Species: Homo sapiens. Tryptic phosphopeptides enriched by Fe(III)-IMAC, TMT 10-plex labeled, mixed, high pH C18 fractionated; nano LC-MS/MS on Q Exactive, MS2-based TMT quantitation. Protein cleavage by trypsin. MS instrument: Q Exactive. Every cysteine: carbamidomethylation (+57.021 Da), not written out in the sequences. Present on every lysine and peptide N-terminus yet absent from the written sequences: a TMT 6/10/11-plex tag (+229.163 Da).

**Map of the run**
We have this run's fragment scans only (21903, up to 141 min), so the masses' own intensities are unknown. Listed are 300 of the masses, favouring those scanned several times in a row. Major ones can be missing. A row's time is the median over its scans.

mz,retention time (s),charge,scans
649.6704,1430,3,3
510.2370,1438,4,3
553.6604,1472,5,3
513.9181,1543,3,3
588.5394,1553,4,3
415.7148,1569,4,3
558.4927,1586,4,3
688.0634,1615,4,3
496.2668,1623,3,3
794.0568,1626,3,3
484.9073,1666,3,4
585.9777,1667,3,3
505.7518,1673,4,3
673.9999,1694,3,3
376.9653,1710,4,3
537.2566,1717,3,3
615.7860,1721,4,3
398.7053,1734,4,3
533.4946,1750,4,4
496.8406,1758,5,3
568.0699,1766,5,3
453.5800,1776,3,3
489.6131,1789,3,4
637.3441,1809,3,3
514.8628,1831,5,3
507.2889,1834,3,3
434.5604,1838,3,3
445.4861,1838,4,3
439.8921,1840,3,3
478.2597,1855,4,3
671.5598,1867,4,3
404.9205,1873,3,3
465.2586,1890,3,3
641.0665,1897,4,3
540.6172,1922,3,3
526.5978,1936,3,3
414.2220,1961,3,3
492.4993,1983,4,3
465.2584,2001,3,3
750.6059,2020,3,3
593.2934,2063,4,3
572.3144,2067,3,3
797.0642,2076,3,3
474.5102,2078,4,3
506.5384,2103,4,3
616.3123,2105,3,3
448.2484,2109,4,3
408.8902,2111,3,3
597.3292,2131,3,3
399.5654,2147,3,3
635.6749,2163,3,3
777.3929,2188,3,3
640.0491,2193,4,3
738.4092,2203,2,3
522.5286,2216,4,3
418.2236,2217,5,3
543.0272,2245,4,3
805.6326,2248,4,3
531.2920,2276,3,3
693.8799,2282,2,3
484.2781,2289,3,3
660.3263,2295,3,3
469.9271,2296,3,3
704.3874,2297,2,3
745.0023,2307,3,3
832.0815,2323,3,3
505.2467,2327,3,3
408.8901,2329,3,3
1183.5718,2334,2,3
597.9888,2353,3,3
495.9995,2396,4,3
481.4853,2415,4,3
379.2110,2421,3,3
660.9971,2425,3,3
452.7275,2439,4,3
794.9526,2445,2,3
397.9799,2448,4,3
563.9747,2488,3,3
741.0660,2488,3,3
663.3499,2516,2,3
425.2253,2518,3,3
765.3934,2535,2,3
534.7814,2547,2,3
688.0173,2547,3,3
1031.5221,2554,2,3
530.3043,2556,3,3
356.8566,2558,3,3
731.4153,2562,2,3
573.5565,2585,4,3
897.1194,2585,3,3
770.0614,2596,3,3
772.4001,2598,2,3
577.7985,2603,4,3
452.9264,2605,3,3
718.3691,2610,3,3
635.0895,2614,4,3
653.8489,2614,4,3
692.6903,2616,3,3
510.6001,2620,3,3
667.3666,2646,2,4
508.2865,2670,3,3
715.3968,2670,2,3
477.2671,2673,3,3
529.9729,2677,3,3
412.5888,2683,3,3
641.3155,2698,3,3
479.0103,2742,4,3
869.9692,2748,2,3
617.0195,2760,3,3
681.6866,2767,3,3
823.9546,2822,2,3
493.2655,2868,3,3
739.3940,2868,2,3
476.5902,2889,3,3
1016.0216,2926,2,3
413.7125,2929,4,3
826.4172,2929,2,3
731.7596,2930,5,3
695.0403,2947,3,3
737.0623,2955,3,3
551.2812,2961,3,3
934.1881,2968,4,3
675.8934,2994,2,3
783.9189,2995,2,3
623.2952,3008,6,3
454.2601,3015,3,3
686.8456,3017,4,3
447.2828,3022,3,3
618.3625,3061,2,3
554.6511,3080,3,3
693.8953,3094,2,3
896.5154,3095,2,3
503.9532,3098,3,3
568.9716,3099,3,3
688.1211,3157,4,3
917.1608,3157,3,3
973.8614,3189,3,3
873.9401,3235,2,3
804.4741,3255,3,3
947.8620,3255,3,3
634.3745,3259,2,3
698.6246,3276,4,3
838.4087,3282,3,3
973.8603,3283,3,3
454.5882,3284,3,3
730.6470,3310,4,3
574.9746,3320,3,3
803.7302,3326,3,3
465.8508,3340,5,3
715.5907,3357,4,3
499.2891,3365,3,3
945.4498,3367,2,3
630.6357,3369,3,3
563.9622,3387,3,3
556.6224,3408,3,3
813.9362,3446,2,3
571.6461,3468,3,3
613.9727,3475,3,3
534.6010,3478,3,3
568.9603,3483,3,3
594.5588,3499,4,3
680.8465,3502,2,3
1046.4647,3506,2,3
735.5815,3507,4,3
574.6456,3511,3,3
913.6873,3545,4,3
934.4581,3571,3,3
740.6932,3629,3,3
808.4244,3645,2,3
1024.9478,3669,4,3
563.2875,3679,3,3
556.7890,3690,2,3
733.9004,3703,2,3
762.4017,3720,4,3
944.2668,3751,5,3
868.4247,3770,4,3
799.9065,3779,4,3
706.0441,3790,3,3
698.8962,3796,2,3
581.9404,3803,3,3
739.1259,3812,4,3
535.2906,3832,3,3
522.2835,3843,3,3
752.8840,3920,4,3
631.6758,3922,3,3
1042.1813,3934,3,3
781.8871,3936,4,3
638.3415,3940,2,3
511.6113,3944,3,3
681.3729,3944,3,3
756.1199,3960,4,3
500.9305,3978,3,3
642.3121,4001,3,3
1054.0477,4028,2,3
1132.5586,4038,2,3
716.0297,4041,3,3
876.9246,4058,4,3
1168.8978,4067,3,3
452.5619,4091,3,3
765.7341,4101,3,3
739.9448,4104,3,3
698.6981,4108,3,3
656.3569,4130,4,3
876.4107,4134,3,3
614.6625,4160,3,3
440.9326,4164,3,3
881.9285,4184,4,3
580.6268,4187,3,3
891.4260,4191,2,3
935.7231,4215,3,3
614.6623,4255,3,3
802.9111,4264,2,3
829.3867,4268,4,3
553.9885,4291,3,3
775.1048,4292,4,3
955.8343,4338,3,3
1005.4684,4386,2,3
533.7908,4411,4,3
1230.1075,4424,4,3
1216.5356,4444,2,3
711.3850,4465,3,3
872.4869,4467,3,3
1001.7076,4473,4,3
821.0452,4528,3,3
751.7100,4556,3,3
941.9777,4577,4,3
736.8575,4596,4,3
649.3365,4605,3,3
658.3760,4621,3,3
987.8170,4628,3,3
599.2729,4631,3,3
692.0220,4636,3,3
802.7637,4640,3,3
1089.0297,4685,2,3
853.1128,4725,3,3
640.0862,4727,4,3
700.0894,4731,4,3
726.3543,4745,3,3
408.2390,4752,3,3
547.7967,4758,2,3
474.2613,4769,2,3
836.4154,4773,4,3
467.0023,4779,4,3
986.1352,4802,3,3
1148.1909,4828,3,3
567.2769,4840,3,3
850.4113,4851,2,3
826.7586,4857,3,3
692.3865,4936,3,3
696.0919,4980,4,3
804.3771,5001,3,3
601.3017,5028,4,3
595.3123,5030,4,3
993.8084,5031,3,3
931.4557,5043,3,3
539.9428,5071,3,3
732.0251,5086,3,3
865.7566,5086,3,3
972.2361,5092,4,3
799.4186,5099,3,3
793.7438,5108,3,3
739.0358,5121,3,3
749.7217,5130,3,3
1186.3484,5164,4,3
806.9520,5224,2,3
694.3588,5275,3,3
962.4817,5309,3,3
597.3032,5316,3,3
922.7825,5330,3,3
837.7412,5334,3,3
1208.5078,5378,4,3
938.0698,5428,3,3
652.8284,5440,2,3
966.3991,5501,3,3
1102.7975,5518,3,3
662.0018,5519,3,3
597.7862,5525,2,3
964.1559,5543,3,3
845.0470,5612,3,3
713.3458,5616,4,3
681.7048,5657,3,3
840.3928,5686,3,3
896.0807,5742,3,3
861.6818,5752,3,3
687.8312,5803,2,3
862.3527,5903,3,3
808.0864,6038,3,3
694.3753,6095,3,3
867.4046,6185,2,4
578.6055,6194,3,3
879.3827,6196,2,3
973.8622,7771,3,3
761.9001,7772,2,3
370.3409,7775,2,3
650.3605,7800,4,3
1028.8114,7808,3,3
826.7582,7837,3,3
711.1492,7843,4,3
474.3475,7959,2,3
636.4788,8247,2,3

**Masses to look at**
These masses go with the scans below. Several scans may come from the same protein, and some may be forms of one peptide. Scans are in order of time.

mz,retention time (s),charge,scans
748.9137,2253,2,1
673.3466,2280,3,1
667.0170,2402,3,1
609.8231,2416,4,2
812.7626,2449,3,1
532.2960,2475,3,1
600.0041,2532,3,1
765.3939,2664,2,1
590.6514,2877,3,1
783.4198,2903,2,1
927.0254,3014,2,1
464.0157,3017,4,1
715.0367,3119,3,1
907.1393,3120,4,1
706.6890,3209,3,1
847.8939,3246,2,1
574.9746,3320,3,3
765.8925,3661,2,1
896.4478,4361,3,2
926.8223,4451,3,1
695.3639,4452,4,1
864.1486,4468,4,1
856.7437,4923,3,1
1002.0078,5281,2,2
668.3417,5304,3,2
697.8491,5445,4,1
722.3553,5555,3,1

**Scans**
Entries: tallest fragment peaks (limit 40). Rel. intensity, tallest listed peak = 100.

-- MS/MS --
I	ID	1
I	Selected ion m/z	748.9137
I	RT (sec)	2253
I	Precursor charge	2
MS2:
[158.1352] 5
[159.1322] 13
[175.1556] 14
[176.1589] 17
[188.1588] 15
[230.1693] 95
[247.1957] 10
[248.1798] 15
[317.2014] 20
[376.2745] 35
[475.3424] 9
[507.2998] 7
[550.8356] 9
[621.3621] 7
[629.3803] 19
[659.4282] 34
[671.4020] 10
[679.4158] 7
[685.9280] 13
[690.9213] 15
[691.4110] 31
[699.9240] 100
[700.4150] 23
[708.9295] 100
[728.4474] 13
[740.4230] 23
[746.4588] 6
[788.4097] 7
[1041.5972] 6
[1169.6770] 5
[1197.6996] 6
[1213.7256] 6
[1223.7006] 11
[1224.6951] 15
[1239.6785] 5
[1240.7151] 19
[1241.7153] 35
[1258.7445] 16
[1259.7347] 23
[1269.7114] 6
Fragment annotation: [(376.2745, "y1 +K"), (475.3424, "y2 +V"), (659.4282, "y4 +PS"), (317.2014, "b1 +S"), (671.4020, "b4 +PTR"), (728.4474, "y5-H3PO4"), (740.4230, "b5-H3PO4"), (699.9240, "p-H3PO4(2+)"), (230.1693, "tag ion")]
Best match: SPTRS(ph)PSVK
Match confidence: highly likely
Lower-ranked matches: nothing close

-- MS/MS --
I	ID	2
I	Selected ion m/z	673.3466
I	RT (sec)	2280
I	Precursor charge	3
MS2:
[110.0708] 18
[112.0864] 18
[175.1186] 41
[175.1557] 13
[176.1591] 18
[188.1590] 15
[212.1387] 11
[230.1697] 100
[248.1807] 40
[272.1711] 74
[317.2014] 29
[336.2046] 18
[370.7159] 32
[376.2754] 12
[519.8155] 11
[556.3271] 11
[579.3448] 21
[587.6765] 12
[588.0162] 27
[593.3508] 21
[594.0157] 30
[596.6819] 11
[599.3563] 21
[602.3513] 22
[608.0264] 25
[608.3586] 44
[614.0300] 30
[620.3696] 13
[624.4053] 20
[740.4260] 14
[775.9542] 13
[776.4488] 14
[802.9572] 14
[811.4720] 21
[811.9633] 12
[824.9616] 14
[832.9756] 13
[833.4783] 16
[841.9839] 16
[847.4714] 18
Fragment annotation: [(175.1186, "y1 +R"), (272.1711, "y2 +P"), (317.2014, "b1 +S"), (336.2046, "b4(2+) +PTR"), (740.4260, "b5-H3PO4"), (370.7159, "b5-H3PO4(2+)"), (112.0864, "immonium R-NH3"), (230.1697, "tag ion")]
Best match: SPTRS(ph)PSVKTS(ph)PR
Match confidence: more likely than not
Lower-ranked matches: SPTRS(ph)PSVKT(ph)SPR, less likely
The peaks do not settle the modification site.

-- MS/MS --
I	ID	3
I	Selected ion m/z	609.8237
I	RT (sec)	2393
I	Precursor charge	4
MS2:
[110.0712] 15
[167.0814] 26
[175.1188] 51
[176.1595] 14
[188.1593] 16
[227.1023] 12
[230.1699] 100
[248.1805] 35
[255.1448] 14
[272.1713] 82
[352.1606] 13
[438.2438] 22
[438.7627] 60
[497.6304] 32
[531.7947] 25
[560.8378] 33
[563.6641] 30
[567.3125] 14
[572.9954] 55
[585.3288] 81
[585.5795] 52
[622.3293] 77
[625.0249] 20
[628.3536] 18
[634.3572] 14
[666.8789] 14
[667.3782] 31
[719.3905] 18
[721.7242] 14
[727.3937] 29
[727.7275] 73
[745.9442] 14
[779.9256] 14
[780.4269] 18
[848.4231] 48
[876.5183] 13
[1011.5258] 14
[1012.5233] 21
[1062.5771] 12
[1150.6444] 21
Fragment annotation: [(175.1188, "y1 +R"), (272.1713, "y2 +P"), (876.5183, "b4"), (438.7627, "b4(2+)"), (1062.5771, "b6 +GE"), (531.7947, "b6(2+)"), (567.3125, "b7(2+) +A"), (745.9442, "b8(2+) +K"), (497.6304, "b8(3+)"), (572.9954, "b10(3+) +PE"), (634.3572, "b12(3+) +PS"), (255.1448, "y2-NH3"), (438.2438, "y4-H3PO4"), (622.3293, "y6-H3PO4"), (848.4231, "y8-H3PO4"), (585.3288, "p-H3PO4(4+)"), (227.1023, "int PE"), (230.1699, "tag ion"), (585.5795, "p-H3PO4(4+) M+1")]
Best match: SKSDGEAKPEPSPS(ph)PR
Match confidence: highly likely
Lower-ranked matches: SKSDGEAKPEPS(ph)PSPR, less likely
The peaks do not settle the modification site.

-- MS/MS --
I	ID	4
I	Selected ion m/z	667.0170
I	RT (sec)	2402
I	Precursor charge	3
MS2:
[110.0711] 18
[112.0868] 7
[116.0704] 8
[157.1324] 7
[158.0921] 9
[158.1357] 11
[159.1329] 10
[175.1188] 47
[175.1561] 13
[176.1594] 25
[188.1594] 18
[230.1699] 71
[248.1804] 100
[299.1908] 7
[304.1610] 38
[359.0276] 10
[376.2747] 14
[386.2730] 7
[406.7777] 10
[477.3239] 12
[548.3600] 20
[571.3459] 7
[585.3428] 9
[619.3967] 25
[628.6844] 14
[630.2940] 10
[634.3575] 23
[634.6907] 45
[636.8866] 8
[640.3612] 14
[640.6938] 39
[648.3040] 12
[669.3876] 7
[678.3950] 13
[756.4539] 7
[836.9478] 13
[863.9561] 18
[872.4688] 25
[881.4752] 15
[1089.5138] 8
Fragment annotation: [(175.1188, "y1 +R"), (304.1610, "y2 +E"), (1089.5138, "y10"), (386.2730, "b1 +R"), (158.0921, "y1-NH3"), (406.7777, "b3-H3PO4(2+)"), (585.3428, "b7-H3PO4(2+)"), (678.3950, "b9-H3PO4(2+)"), (634.3575, "p-H3PO4(3+)"), (112.0868, "immonium R-NH3"), (230.1699, "tag ion"), (634.6907, "p-H3PO4(3+) M+1")]
Best match: RKS(ph)GGNEVSIEER
Match confidence: almost certain
Lower-ranked matches: nothing close

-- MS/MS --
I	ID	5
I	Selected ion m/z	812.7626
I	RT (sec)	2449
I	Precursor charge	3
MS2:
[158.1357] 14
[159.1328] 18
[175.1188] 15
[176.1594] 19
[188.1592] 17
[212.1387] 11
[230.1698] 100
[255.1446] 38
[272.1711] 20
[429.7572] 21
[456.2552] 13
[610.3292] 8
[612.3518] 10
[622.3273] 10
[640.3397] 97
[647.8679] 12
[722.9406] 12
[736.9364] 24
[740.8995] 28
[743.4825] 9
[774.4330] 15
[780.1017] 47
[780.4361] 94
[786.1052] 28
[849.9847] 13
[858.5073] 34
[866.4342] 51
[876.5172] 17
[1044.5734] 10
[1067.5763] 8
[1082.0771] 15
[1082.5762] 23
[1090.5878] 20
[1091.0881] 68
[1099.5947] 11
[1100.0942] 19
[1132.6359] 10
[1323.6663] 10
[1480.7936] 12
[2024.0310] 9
Fragment annotation: [(175.1188, "y1 +R"), (272.1711, "y2 +P"), (456.2552, "y4 +PS"), (640.3397, "y6 +PS"), (866.4342, "y8 +PE"), (612.3518, "y9(2+) +K"), (647.8679, "y10(2+) +A"), (1480.7936, "y12 +GE"), (740.8995, "y12(2+)"), (255.1446, "y2-NH3"), (622.3273, "y6-H2O"), (743.4825, "b3-H3PO4"), (858.5073, "b4-H3PO4"), (429.7572, "b4-H3PO4(2+)"), (1044.5734, "b6-H3PO4"), (736.9364, "b8-H3PO4(2+)"), (849.9847, "b10-H3PO4(2+)"), (780.1017, "p-H3PO4(3+)"), (230.1698, "tag ion"), (780.4361, "p-H3PO4(3+) M+1")]
Best match: S(ph)KSDGEAKPEPSPSPR
Match confidence: about even
Lower-ranked matches: SKS(ph)DGEAKPEPSPSPR, less likely
The peaks do not settle the modification site.

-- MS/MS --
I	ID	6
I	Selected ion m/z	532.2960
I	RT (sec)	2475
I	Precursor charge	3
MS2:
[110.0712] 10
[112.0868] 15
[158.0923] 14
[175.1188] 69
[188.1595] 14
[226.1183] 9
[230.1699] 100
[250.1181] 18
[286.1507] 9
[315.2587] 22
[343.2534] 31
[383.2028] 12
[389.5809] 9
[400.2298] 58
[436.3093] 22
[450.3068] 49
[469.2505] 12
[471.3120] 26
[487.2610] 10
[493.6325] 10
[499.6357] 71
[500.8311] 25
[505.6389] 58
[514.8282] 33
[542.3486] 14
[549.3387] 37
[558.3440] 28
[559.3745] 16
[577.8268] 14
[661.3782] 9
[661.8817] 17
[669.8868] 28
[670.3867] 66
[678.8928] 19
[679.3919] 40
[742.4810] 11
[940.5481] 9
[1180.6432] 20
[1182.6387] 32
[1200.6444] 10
Fragment annotation: [(175.1188, "y1 +R"), (400.2298, "y3 +PQ"), (343.2534, "b1 +L"), (471.3120, "b2 +Q"), (542.3486, "b3 +A"), (450.3068, "b4(2+) +K"), (514.8282, "b5(2+) +E"), (158.0923, "y1-NH3"), (286.1507, "y2-NH3"), (383.2028, "y3-NH3"), (469.2505, "y4-H3PO4"), (577.8268, "y8-H3PO4(2+)"), (549.3387, "b6-H3PO4(2+)"), (315.2587, "a1"), (499.6357, "p-H3PO4(3+)"), (226.1183, "int PQ"), (558.3440, "int AKE"), (112.0868, "immonium R-NH3"), (230.1699, "tag ion")]
Best match: LQAKES(ph)PQR
Match confidence: almost certain
Lower-ranked matches: nothing close

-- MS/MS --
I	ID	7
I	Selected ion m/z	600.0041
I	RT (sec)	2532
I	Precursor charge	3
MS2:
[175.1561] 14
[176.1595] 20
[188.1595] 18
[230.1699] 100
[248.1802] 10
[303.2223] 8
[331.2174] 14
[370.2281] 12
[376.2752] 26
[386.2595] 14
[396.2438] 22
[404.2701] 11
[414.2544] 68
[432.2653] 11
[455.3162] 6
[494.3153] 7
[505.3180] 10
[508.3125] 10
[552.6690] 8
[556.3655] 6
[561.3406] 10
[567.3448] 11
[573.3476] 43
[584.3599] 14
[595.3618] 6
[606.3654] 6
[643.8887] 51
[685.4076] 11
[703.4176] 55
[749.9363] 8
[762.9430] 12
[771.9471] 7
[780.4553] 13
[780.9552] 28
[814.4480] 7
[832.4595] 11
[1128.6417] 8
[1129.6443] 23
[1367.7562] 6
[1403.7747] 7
Fragment annotation: [(376.2752, "y1 +K"), (505.3180, "y2 +E"), (606.3654, "y3 +T"), (703.4176, "y4 +P"), (832.4595, "y5 +E"), (595.3618, "y6(2+) +K"), (643.8887, "y7(2+) +P"), (331.2174, "b1 +T"), (685.4076, "y4-H2O"), (814.4480, "y5-H2O"), (414.2544, "b2-H3PO4"), (303.2223, "a1"), (567.3448, "p-H3PO4(3+)"), (584.3599, "int PKE"), (230.1699, "tag ion")]
Best match: TT(ph)PKEPTEK
Match confidence: almost certain
Lower-ranked matches: nothing close

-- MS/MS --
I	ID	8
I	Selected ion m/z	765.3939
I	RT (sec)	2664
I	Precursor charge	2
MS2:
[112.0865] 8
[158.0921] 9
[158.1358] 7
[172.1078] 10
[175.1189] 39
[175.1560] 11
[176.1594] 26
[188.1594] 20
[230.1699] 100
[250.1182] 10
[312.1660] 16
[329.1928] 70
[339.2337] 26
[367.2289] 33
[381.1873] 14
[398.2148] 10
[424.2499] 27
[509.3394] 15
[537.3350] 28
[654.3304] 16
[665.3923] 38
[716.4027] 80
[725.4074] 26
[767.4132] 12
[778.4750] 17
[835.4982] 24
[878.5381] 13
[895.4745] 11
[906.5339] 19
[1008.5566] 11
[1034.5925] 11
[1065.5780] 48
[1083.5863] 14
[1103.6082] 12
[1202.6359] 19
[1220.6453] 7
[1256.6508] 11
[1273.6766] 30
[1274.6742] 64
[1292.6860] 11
Fragment annotation: [(175.1189, "y1 +R"), (329.1928, "y3 +PG"), (367.2289, "b1 +H"), (424.2499, "b2 +G"), (537.3350, "b3 +L"), (665.3923, "b4 +Q"), (778.4750, "b5 +L"), (835.4982, "b6 +G"), (906.5339, "b7 +A"), (1034.5925, "b8 +Q"), (158.0921, "y1-NH3"), (312.1660, "y3-NH3"), (398.2148, "y4-H3PO4"), (654.3304, "y7-H3PO4"), (767.4132, "y8-H3PO4"), (895.4745, "y9-H3PO4"), (1008.5566, "y10-H3PO4"), (1065.5780, "y11-H3PO4"), (1103.6082, "b9-H3PO4"), (339.2337, "a1"), (509.3394, "a3"), (878.5381, "a7"), (716.4027, "p-H3PO4(2+)"), (112.0865, "immonium R-NH3"), (230.1699, "tag ion")]
Best match: HGLQLGAQS(ph)PGR
Match confidence: almost certain
Lower-ranked matches: nothing close

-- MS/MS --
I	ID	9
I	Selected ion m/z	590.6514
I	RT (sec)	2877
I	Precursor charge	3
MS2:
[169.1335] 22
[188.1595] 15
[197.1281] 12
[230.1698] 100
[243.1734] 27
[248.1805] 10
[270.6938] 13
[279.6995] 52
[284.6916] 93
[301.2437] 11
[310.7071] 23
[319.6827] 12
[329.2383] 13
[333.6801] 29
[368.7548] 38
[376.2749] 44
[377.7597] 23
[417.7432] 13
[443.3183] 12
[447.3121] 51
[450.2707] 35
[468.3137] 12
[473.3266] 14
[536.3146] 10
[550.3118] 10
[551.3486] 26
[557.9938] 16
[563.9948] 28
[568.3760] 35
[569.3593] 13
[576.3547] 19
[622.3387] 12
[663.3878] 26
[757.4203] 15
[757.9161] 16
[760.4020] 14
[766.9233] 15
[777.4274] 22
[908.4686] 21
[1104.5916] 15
Fragment annotation: [(376.2749, "y1 +K"), (447.3121, "y2 +A"), (576.3547, "y3 +E"), (663.3878, "y4 +S"), (777.4274, "y5 +N"), (908.4686, "y6 +M"), (1104.5916, "y8 +PV"), (329.2383, "b1 +V"), (243.1734, "b2(2+) +R"), (333.6801, "b3(2+) +T(ph)"), (760.4020, "y5-NH3"), (468.3137, "b2-NH3"), (568.3760, "b3-H3PO4"), (284.6916, "b3-H3PO4(2+)"), (301.2437, "a1"), (557.9938, "p-H3PO4(3+)"), (169.1335, "int PV-CO"), (197.1281, "int PV"), (230.1698, "tag ion")]
Best match: VRT(ph)PVMNSEAK
Match confidence: almost certain
Lower-ranked matches: nothing close

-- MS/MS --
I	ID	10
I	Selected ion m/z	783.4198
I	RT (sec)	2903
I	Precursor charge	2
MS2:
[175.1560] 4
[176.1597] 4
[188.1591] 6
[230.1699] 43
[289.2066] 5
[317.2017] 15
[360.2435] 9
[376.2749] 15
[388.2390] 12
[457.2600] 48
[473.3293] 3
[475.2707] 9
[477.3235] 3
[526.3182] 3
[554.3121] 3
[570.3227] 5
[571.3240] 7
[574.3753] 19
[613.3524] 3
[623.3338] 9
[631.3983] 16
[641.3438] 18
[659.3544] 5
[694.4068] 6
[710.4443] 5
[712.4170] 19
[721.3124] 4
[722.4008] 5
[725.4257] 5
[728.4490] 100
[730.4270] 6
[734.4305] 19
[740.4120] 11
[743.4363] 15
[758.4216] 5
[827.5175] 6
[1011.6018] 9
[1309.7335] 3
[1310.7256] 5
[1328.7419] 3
Fragment annotation: [(376.2749, "y1 +K"), (477.3235, "y2 +T"), (574.3753, "y3 +P"), (631.3983, "y4 +G"), (728.4490, "y5 +P"), (827.5175, "y6 +V"), (1011.6018, "y8 +PS"), (317.2017, "b1 +S"), (388.2390, "b2 +A"), (710.4443, "y5-H2O"), (457.2600, "b3-H3PO4"), (554.3121, "b4-H3PO4"), (641.3438, "b5-H3PO4"), (721.3124, "b5-H2O"), (740.4120, "b6-H3PO4"), (289.2066, "a1"), (360.2435, "a2"), (734.4305, "p-H3PO4(2+)"), (230.1699, "tag ion")]
Best match: SAS(ph)PSVPGPTK
Match confidence: almost certain
Lower-ranked matches: nothing close

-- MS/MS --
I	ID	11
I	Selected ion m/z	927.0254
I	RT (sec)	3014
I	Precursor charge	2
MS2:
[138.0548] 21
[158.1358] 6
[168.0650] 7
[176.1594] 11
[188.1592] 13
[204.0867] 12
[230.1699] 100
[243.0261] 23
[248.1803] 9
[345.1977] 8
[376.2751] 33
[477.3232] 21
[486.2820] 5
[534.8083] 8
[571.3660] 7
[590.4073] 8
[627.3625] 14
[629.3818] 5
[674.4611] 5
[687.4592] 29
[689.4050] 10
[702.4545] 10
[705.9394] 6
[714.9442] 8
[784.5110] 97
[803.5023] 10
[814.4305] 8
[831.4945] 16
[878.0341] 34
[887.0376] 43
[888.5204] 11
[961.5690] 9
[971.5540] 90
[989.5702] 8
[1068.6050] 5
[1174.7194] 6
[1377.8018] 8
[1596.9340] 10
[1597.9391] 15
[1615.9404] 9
Fragment annotation: [(376.2751, "y1 +K"), (477.3232, "y2 +T"), (590.4073, "y3 +L"), (687.4592, "y4 +P"), (784.5110, "y5 +P"), (345.1977, "b1 +D"), (702.4545, "b2 +K"), (831.4945, "b3 +E"), (888.5204, "b4 +G"), (705.9394, "y9-H3PO4(2+)"), (971.5540, "b5-H3PO4"), (486.2820, "b5-H3PO4(2+)"), (1068.6050, "b6-H3PO4"), (534.8083, "b6-H3PO4(2+)"), (674.4611, "a2"), (803.5023, "a3"), (878.0341, "p-H3PO4(2+)"), (230.1699, "tag ion")]
Best match: DKEGT(ph)PPLTK
Match confidence: almost certain
Lower-ranked matches: nothing close

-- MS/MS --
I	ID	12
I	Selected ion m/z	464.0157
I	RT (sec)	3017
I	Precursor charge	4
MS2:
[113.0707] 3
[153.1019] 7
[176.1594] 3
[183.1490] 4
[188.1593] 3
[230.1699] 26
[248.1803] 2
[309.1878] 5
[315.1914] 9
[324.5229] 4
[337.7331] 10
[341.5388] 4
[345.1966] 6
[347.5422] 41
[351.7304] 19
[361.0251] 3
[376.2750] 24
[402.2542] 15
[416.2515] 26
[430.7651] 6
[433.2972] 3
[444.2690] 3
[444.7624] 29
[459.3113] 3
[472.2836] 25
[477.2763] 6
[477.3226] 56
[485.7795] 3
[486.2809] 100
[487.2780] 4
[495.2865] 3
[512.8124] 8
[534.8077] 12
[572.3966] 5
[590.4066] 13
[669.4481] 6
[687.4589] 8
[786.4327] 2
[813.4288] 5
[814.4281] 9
Same neutral mass as scan 11, in a different charge state and at about the same time. Shared peaks include scan 11's b1, y1, y2, y3 and y4.
Fragment annotation: [(376.2750, "y1 +K"), (477.3226, "y2 +T"), (590.4066, "y3 +L"), (687.4589, "y4 +P"), (345.1966, "b1 +D"), (351.7304, "b2(2+) +K"), (416.2515, "b3(2+) +E"), (444.7624, "b4(2+) +G"), (459.3113, "y2-H2O"), (572.3966, "y3-H2O"), (669.4481, "y4-H2O"), (486.2809, "b5-H3PO4(2+)"), (534.8077, "b6-H3PO4(2+)"), (230.1699, "tag ion")]
Best match: DKEGT(ph)PPLTK
Match confidence: almost certain
Lower-ranked matches: nothing close

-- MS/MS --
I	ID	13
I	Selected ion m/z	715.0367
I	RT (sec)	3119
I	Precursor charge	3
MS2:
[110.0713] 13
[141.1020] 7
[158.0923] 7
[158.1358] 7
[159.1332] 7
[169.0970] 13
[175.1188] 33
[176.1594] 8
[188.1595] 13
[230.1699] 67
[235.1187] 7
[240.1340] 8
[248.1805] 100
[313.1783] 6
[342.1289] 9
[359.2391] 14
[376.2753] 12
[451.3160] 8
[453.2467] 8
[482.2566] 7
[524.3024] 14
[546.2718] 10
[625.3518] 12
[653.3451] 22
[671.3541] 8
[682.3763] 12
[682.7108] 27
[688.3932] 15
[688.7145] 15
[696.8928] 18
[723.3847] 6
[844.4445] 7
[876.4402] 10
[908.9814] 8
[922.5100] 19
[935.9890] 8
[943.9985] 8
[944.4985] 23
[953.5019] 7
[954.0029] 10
Fragment annotation: none
Best match: unassigned

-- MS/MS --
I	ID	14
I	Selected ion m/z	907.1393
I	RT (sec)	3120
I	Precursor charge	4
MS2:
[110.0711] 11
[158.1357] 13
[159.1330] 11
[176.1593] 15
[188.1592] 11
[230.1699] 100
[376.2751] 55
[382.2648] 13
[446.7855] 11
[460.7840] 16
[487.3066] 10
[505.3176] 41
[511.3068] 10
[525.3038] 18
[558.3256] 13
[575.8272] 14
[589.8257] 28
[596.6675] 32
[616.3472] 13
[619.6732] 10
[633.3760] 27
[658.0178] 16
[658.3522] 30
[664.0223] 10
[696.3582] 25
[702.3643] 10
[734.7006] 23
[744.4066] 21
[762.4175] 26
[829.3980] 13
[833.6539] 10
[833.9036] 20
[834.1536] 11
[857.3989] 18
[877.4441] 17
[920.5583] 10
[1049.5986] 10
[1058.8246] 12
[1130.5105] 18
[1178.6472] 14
Fragment annotation: [(376.2751, "y1 +K"), (505.3176, "y2 +E"), (633.3760, "y3 +Q"), (762.4175, "y4 +E"), (877.4441, "y5 +D"), (920.5583, "b4"), (460.7840, "b4(2+)"), (1049.5986, "b5 +E"), (525.3038, "b5(2+)"), (1178.6472, "b6 +E"), (589.8257, "b6(2+)"), (658.3522, "b7(2+) +H"), (558.3256, "b8(3+) +K"), (596.6675, "b9(3+) +D"), (487.3066, "y2-H2O"), (616.3472, "y3-NH3"), (744.4066, "y4-H2O"), (110.0711, "immonium H"), (230.1699, "tag ion")]
Best match: KGFEEEHKDS(ph)DDDS(ph)S(ph)DDEQEK
Match confidence: highly likely
Lower-ranked matches: nothing close

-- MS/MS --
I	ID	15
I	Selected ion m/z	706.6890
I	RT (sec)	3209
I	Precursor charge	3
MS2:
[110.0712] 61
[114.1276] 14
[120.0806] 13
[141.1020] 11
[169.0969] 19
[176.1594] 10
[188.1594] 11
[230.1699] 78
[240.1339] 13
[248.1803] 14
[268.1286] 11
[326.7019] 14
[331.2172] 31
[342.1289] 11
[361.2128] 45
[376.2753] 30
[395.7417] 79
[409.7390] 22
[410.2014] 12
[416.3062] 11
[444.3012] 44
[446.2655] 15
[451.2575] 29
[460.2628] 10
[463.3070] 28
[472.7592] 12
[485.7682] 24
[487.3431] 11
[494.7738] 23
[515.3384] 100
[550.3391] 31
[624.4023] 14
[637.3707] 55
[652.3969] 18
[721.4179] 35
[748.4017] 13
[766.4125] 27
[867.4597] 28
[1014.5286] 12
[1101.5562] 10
Fragment annotation: [(376.2753, "y1 +K"), (463.3070, "y2 +S"), (550.3391, "y3 +S"), (637.3707, "y4 +S"), (766.4125, "y5 +E"), (867.4597, "y6 +T"), (1014.5286, "y7 +F"), (1101.5562, "y8 +S"), (331.2172, "b1 +T"), (444.3012, "b2 +I"), (515.3384, "b3 +A"), (652.3969, "b4 +H"), (326.7019, "b4(2+)"), (410.2014, "b5(2+) +S(ph)"), (748.4017, "y5-H2O"), (721.4179, "b5-H3PO4"), (361.2128, "b5-H3PO4(2+)"), (409.7390, "b6-H3PO4(2+)"), (460.2628, "b7-H3PO4(2+)"), (416.3062, "a2"), (487.3431, "a3"), (624.4023, "a4"), (110.0712, "immonium H"), (120.0806, "immonium F"), (230.1699, "tag ion")]
Best match: TIAHS(ph)PTSFTESSSK
Match confidence: almost certain
Lower-ranked matches: nothing close

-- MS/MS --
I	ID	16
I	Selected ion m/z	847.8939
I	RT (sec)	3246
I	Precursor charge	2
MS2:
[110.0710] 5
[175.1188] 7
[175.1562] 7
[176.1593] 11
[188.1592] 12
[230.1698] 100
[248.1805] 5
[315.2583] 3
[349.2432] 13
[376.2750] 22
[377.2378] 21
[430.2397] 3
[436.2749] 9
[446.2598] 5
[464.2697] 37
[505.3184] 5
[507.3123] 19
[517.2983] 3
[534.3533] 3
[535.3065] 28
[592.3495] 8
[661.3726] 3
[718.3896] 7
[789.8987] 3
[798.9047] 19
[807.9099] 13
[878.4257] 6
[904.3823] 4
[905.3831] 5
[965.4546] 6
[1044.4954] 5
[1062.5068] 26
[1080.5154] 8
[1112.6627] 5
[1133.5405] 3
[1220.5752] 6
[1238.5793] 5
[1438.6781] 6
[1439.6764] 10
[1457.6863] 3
Fragment annotation: [(376.2750, "y1 +K"), (505.3184, "y2 +E"), (592.3495, "y3 +S"), (377.2378, "b1 +F"), (464.2697, "b2 +S"), (535.3065, "b3 +A"), (661.3726, "y4-H3PO4"), (718.3896, "y5-H3PO4"), (878.4257, "y6-H3PO4"), (965.4546, "y7-H3PO4"), (1062.5068, "y8-H3PO4"), (1133.5405, "y9-H3PO4"), (1220.5752, "y10-H3PO4"), (446.2598, "b2-H2O"), (517.2983, "b3-H2O"), (349.2432, "a1"), (436.2749, "a2"), (507.3123, "a3"), (798.9047, "p-H3PO4(2+)"), (230.1698, "tag ion")]
Best match: FSAPSCGS(ph)SEK
Match confidence: highly likely
Lower-ranked matches: nothing close

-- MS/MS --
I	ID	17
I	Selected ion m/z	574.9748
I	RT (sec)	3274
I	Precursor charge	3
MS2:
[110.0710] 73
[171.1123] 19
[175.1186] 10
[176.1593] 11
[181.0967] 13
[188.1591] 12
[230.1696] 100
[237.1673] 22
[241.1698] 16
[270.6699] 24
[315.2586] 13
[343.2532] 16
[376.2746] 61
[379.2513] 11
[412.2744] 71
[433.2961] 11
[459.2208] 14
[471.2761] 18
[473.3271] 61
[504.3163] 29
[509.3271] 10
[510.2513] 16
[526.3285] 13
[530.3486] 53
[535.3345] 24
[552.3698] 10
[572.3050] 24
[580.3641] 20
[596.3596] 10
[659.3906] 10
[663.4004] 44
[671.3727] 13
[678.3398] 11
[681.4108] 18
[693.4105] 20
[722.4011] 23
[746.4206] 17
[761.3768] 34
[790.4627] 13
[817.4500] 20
Fragment annotation: [(376.2746, "y1 +K"), (473.3271, "y2 +P"), (237.1673, "y2(2+)"), (530.3486, "y3 +G"), (659.3906, "y4 +E"), (746.4206, "y5 +S"), (343.2532, "b1 +L"), (510.2513, "b2 +S(ph)"), (678.3398, "b4 +PA"), (412.2744, "b2-H3PO4"), (509.3271, "b3-H3PO4"), (580.3641, "b4-H3PO4"), (681.4108, "b5-H3PO4"), (761.3768, "b5-H2O"), (315.2586, "a1"), (230.1696, "tag ion")]
Best match: LS(ph)PATPTSEGPK
Match confidence: almost certain
Lower-ranked matches: nothing close

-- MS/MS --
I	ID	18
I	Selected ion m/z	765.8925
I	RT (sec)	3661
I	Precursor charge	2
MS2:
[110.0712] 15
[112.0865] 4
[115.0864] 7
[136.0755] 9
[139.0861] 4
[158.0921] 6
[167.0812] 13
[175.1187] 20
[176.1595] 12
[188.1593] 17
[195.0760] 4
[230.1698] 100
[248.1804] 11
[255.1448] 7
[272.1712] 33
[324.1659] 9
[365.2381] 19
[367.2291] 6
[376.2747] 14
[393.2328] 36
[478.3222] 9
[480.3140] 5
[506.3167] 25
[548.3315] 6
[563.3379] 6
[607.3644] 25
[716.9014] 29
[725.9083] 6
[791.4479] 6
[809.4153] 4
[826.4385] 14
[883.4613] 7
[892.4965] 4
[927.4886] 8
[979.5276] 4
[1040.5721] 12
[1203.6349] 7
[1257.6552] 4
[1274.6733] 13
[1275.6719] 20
Fragment annotation: [(175.1187, "y1 +R"), (272.1712, "y2 +P"), (393.2328, "b1 +Y"), (506.3167, "b2 +I"), (607.3644, "b3 +T"), (791.4479, "b5 +PS"), (892.4965, "b6 +T"), (979.5276, "b7 +S"), (158.0921, "y1-NH3"), (255.1448, "y2-NH3"), (826.4385, "y8-H3PO4"), (927.4886, "y9-H3PO4"), (1040.5721, "y10-H3PO4"), (365.2381, "a1"), (478.3222, "a2"), (716.9014, "p-H3PO4(2+)"), (112.0865, "immonium R-NH3"), (136.0755, "immonium Y"), (230.1698, "tag ion")]
Best match: YITPSTSLS(ph)PR
Match confidence: highly likely
Lower-ranked matches: nothing close

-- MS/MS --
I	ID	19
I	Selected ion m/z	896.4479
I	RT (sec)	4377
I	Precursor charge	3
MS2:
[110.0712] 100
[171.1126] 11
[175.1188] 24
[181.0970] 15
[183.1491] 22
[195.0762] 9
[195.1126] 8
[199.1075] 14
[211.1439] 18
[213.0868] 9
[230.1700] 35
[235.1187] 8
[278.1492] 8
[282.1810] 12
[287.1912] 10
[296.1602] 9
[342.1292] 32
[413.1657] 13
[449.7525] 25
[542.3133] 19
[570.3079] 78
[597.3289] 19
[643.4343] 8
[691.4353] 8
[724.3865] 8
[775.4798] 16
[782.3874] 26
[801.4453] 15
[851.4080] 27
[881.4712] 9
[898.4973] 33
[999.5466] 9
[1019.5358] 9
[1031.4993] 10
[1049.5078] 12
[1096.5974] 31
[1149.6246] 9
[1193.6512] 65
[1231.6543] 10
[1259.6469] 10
Fragment annotation: [(175.1188, "y1 +R"), (296.1602, "y5(2+)"), (801.4453, "y7 +PI"), (898.4973, "y8 +P"), (449.7525, "y8(2+)"), (999.5466, "y9 +T"), (1096.5974, "y10 +P"), (1193.6512, "y11 +P"), (597.3289, "y11(2+)"), (287.1912, "b1 +G"), (570.3079, "b4 +PGE"), (782.3874, "b6 +PD"), (881.4712, "y8-NH3"), (851.4080, "b7-H3PO4"), (1049.5078, "b9-H3PO4"), (1259.6469, "b11-H3PO4"), (542.3133, "a4"), (171.1126, "int PT-CO"), (181.0970, "int PT-H2O"), (183.1491, "int PL-CO"), (195.1126, "int PP"), (199.1075, "int PT"), (211.1439, "int PL"), (213.0868, "int PD"), (235.1187, "int HP"), (342.1292, "int EPD"), (110.0712, "immonium H"), (230.1700, "tag ion")]
Best match: GPGEPDS(ph)PTPLHPPTPPILSTDR
Match confidence: more likely than not
Lower-ranked matches: GPGEPDSPT(ph)PLHPPTPPILSTDR, less likely
The peaks do not settle the modification site.

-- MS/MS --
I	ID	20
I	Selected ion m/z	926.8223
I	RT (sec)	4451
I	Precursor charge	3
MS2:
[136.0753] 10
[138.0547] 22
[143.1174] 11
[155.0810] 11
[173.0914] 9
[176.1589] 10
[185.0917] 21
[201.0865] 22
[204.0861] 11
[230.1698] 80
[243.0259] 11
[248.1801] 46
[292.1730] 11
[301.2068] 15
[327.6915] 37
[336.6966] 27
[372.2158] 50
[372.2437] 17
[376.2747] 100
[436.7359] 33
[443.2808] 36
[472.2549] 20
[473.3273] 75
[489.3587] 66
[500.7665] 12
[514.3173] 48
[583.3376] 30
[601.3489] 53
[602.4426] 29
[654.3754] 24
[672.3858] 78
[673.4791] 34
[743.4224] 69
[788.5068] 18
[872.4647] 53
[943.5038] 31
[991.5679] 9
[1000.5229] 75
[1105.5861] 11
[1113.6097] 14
Fragment annotation: [(376.2747, "y1 +K"), (489.3587, "y2 +L"), (602.4426, "y3 +L"), (673.4791, "y4 +A"), (788.5068, "y5 +D"), (1105.5861, "y8 +DSD"), (301.2068, "b1 +A"), (372.2437, "b2 +A"), (443.2808, "b3 +A"), (514.3173, "b4 +A"), (601.3489, "b5 +S"), (672.3858, "b6 +A"), (743.4224, "b7 +A"), (872.4647, "b8 +E"), (943.5038, "b9 +A"), (1000.5229, "b10 +G"), (1113.6097, "b11 +I"), (583.3376, "b5-H2O"), (654.3754, "b6-H2O"), (155.0810, "int AT-H2O"), (173.0914, "int AT"), (201.0865, "int AE"), (230.1698, "tag ion")]
Best match: AAAASAAEAGIATTGTEDSDDALLK
Match confidence: almost certain
Lower-ranked matches: nothing close

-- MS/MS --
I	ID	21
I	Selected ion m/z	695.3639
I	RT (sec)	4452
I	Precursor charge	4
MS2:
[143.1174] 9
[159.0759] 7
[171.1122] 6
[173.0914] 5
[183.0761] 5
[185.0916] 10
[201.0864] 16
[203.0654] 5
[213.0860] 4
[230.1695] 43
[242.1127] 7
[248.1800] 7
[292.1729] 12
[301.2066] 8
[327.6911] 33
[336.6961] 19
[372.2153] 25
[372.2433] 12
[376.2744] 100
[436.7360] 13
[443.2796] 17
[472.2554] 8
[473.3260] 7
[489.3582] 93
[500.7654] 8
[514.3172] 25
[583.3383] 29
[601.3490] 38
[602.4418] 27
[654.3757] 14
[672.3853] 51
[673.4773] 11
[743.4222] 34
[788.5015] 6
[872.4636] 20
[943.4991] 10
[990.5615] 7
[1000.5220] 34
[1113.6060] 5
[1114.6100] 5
Same neutral mass as scan 20, in a different charge state and at about the same time. Recurring here: scan 20's b9, b10, b11, y1, y2, y3, y4 and y5.
Fragment annotation: [(376.2744, "y1 +K"), (489.3582, "y2 +L"), (602.4418, "y3 +L"), (673.4773, "y4 +A"), (788.5015, "y5 +D"), (990.5615, "y7 +SD"), (301.2066, "b1 +A"), (372.2433, "b2 +A"), (443.2796, "b3 +A"), (514.3172, "b4 +A"), (601.3490, "b5 +S"), (672.3853, "b6 +A"), (743.4222, "b7 +A"), (872.4636, "b8 +E"), (943.4991, "b9 +A"), (1000.5220, "b10 +G"), (1113.6060, "b11 +I"), (583.3383, "b5-H2O"), (654.3757, "b6-H2O"), (143.1174, "int GI-CO"), (159.0759, "int AS"), (171.1122, "int GI"), (173.0914, "int AT"), (183.0761, "int AE-H2O"), (201.0864, "int AE"), (203.0654, "int DS"), (230.1695, "tag ion"), (1114.6100, "b11 M+1")]
Best match: AAAASAAEAGIATTGTEDSDDALLK
Match confidence: almost certain
Lower-ranked matches: nothing close

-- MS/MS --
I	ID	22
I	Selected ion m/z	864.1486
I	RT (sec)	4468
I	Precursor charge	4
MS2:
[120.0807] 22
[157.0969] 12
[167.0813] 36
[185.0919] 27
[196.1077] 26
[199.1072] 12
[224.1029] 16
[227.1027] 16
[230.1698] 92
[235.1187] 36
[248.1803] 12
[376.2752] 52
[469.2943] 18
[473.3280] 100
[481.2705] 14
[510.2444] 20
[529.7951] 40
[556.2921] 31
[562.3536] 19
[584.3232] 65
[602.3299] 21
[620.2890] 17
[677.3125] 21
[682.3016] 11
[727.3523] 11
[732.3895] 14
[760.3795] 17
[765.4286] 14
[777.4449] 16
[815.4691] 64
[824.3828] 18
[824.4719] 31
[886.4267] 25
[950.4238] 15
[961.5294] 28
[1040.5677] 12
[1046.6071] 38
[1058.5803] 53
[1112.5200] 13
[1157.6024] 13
Fragment annotation: [(376.2752, "y1 +K"), (562.3536, "y2 +W"), (777.4449, "y5 +GGT"), (961.5294, "y7 +PS"), (481.2705, "y7(2+)"), (1058.5803, "y8 +P"), (529.7951, "y8(2+)"), (620.2890, "b3 +M(ox)QN(deam)"), (677.3125, "b4 +G"), (824.3828, "b5 +F"), (1040.5677, "y8-H2O"), (556.2921, "b3-CH4SO"), (760.3795, "b5-CH4SO"), (950.4238, "b7-H3PO4"), (120.0807, "immonium F"), (230.1698, "tag ion")]
Best match: M(ox)QN(deam)GFGS(ph)PEPS(ph)LPGTPHSPAPPSGGTWK
Match confidence: highly likely
Lower-ranked matches: nothing close

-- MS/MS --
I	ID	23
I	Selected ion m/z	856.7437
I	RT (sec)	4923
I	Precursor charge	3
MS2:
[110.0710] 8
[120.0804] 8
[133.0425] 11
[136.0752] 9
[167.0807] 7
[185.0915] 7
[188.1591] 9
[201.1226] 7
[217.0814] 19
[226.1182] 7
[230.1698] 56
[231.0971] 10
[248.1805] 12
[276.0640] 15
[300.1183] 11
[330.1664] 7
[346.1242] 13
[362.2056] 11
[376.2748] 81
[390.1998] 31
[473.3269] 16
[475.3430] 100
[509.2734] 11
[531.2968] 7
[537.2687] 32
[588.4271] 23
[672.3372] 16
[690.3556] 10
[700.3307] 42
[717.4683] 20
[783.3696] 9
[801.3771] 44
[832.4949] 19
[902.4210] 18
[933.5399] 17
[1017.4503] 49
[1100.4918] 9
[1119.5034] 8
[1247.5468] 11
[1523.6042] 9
Fragment annotation: [(376.2748, "y1 +K"), (475.3430, "y2 +V"), (588.4271, "y3 +I"), (717.4683, "y4 +E"), (832.4949, "y5 +D"), (933.5399, "y6 +T"), (390.1998, "b1 +C"), (537.2687, "b2 +F"), (700.3307, "b3 +Y"), (801.3771, "b4 +T"), (902.4210, "b5 +T"), (1017.4503, "b6 +D"), (1247.5468, "b8 +TE"), (783.3696, "b4-H2O"), (1100.4918, "b7-H2O"), (362.2056, "a1"), (509.2734, "a2"), (672.3372, "a3"), (217.0814, "int TD"), (231.0971, "int TE"), (276.0640, "int CD"), (330.1664, "int DLT"), (346.1242, "int DTE"), (120.0804, "immonium F"), (133.0425, "immonium C(cam)"), (136.0752, "immonium Y"), (230.1698, "tag ion")]
Best match: CFYTTDTECDLTDEIVK
Match confidence: almost certain
Lower-ranked matches: nothing close

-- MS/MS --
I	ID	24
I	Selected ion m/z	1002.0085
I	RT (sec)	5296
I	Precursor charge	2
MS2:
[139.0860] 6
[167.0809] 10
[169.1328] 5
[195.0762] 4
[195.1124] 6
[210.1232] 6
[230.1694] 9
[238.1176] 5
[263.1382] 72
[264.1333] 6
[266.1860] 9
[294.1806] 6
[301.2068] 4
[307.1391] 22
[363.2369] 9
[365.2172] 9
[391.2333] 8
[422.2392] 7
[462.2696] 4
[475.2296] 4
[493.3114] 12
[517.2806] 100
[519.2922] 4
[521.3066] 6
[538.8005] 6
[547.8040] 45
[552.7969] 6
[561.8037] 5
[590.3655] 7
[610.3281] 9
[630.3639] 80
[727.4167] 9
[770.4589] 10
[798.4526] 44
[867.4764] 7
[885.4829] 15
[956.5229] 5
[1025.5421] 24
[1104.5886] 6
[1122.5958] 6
Fragment annotation: [(263.1382, "y2 +PF"), (301.2068, "b1 +A"), (517.2806, "b3 +TD"), (630.3639, "b4 +I"), (727.4167, "b5 +P"), (798.4526, "b6 +A"), (885.4829, "b7 +S"), (956.5229, "b8 +A"), (867.4764, "b7-H2O"), (1025.5421, "b9-H3PO4"), (1122.5958, "b10-H3PO4"), (770.4589, "a6"), (195.1124, "int PP"), (294.1806, "int PPV"), (365.2172, "int PPVA"), (391.2333, "int PPPV"), (422.2392, "int PPVAG"), (462.2696, "int PPPVA"), (519.2922, "int PPPVAG"), (521.3066, "int PPVAGV"), (230.1694, "tag ion")]
Best match: ATDIPASAS(ph)PPPVAGVPF
Match confidence: almost certain
Lower-ranked matches: nothing close

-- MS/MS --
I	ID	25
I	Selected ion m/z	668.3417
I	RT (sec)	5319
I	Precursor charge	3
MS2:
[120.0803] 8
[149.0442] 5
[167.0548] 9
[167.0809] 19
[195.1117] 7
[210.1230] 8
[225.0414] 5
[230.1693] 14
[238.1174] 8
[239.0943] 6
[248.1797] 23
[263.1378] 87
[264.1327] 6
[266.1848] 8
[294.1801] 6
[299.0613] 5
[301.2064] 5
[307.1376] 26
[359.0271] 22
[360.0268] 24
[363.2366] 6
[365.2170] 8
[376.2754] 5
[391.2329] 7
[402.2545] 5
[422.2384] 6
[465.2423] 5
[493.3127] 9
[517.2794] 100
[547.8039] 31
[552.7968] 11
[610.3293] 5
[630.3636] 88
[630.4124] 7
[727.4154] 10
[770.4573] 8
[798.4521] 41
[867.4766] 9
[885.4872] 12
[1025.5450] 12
The same neutral mass as scan 24, in a different charge state and at about the same time. The peaks in common include scan 24's b1, b3, b4, b5, b6, b7 and y2.
Fragment annotation: [(263.1378, "y2 +PF"), (301.2064, "b1 +A"), (402.2545, "b2 +T"), (517.2794, "b3 +D"), (630.3636, "b4 +I"), (727.4154, "b5 +P"), (798.4521, "b6 +A"), (885.4872, "b7 +S"), (867.4766, "b7-H2O"), (1025.5450, "b9-H3PO4"), (770.4573, "a6"), (195.1117, "int PP"), (294.1801, "int PPV"), (365.2170, "int PPVA"), (391.2329, "int PPPV"), (422.2384, "int PPVAG"), (120.0803, "immonium F"), (230.1693, "tag ion")]
Best match: ATDIPASAS(ph)PPPVAGVPF
Match confidence: almost certain
Lower-ranked matches: nothing close

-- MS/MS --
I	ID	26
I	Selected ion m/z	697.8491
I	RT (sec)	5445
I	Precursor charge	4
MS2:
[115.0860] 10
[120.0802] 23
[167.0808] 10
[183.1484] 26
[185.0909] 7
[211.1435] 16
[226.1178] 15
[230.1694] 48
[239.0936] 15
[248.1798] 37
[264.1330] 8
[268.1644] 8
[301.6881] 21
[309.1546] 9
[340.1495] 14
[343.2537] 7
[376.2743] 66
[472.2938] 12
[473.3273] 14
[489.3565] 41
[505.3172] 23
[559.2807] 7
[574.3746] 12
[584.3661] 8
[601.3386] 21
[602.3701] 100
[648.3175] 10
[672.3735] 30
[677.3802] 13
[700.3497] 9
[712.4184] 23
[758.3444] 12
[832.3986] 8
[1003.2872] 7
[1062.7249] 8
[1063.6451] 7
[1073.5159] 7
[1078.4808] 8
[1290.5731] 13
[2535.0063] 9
Fragment annotation: [(376.2743, "y1 +K"), (505.3172, "y2 +E"), (602.3701, "y3 +P"), (301.6881, "y3(2+)"), (343.2537, "b1 +I"), (472.2938, "b2 +E"), (601.3386, "b3 +E"), (672.3735, "b4 +A"), (1078.4808, "b8"), (584.3661, "y3-H2O"), (1290.5731, "b10-H3PO4"), (183.1484, "int LP-CO"), (211.1435, "int LP"), (226.1178, "int PQ"), (120.0802, "immonium F"), (230.1694, "tag ion")]
Best match: IEEAM(ox)DGSET(ph)PQLFTVLPEK
Match confidence: more likely than not
Lower-ranked matches: nothing close

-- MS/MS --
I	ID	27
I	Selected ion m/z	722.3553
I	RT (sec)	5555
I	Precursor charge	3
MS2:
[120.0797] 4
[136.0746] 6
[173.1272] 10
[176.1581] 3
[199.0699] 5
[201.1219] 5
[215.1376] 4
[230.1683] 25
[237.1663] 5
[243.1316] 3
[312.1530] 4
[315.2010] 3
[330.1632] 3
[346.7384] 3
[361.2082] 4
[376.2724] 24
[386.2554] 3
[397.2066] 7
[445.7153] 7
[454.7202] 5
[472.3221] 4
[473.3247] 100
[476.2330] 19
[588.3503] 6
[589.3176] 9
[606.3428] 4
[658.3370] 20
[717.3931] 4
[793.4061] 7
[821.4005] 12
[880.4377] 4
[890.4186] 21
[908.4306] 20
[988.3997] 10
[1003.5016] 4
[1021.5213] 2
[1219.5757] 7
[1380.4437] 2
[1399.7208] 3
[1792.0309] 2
Fragment annotation: [(376.2724, "y1 +K"), (473.3247, "y2 +P"), (237.1663, "y2(2+)"), (588.3503, "y3 +D"), (717.3931, "y4 +E"), (361.2082, "b1 +M"), (476.2330, "b2 +D"), (589.3176, "b3 +L"), (658.3370, "b4-H3PO4"), (821.4005, "b5-H3PO4"), (908.4306, "b6-H3PO4"), (988.3997, "b6-H2O"), (1021.5213, "b7-H3PO4"), (173.1272, "int SL-CO"), (201.1219, "int SL"), (215.1376, "int LE-CO"), (243.1316, "int LE"), (312.1530, "int SLE-H2O"), (330.1632, "int SLE"), (136.0746, "immonium Y"), (230.1683, "tag ion")]
Best match: MDLS(ph)YSLESIEDPK
Match confidence: highly likely
Lower-ranked matches: nothing close

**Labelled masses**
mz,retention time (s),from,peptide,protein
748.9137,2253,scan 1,SPTRS(ph)PSVK,KMT2A
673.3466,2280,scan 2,SPTRS(ph)PSVKTS(ph)PR (uncertain),"KMT2A, if the peptide is right"
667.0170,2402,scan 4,RKS(ph)GGNEVSIEER,WDR43
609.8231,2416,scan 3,SKSDGEAKPEPSPS(ph)PR (site uncertain),DNMT1
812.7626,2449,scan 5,S(ph)KSDGEAKPEPSPSPR (site uncertain),DNMT1
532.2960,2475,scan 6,LQAKES(ph)PQR,WDR43
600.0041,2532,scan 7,TT(ph)PKEPTEK,DNMT1
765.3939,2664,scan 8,HGLQLGAQS(ph)PGR,ZNF687
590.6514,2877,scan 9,VRT(ph)PVMNSEAK,WDR43
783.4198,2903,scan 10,SAS(ph)PSVPGPTK,KMT2A
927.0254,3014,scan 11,DKEGT(ph)PPLTK,KMT2A
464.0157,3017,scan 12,DKEGT(ph)PPLTK,KMT2A
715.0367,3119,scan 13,unknown,-
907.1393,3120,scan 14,KGFEEEHKDS(ph)DDDS(ph)S(ph)DDEQEK,SF3B2
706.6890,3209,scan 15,TIAHS(ph)PTSFTESSSK,KMT2A
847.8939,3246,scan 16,FSAPSCGS(ph)SEK,KMT2A
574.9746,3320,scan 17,LS(ph)PATPTSEGPK,ZNF687
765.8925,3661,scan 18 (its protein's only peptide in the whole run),YITPSTSLS(ph)PR,YLPM1 (rests on one peptide)
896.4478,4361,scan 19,GPGEPDS(ph)PTPLHPPTPPILSTDR (site uncertain),KMT2A
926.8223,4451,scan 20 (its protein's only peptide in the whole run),AAAASAAEAGIATTGTEDSDDALLK,PSMD4 (or a close relative) (rests on one peptide)
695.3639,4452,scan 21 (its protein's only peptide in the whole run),AAAASAAEAGIATTGTEDSDDALLK,PSMD4 (or a close relative) (rests on one peptide)
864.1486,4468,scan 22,M(ox)QN(deam)GFGS(ph)PEPS(ph)LPGTPHSPAPPSGGTWK,ZNF687
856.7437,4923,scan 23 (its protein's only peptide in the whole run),CFYTTDTECDLTDEIVK,F3 (rests on one peptide)
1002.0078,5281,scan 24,ATDIPASAS(ph)PPPVAGVPF,ZNF687
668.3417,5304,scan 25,ATDIPASAS(ph)PPPVAGVPF,ZNF687
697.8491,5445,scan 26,IEEAM(ox)DGSET(ph)PQLFTVLPEK (uncertain),"SF3B2, if the peptide is right"
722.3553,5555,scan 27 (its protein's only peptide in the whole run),MDLS(ph)YSLESIEDPK,CENPE (rests on one peptide)

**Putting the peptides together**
- Scans 1, 10, 11, 12, 15, 16 and 19: 6 peptides of Histone-lysine N-methyltransferase 2A (KMT2A, Q03164). These scans cover residues 161-169, 333-342, 451-461, 1831-1853, 2094-2108 and 3525-3535 of its 3969 residues. Scan 2 may belong here too.
- Scans 3, 5 and 7: 2 peptides of DNA (cytosine-5)-methyltransferase 1 (DNMT1, P26358). These scans cover residues 141-156 and 327-335 of its 1616 residues.
- Scans 4, 6 and 9: 3 peptides of WD repeat-containing protein 43 (WDR43, Q15061). These scans cover residues 72-80, 392-402 and 429-441 of its 677 residues.
- Scans 8, 17, 22, 24 and 25: 4 peptides of Zinc finger protein 687 (ZNF687, Q8N1G0). These scans cover residues 123-150, 245-262, 373-384 and 1049-1060 of its 1237 residues.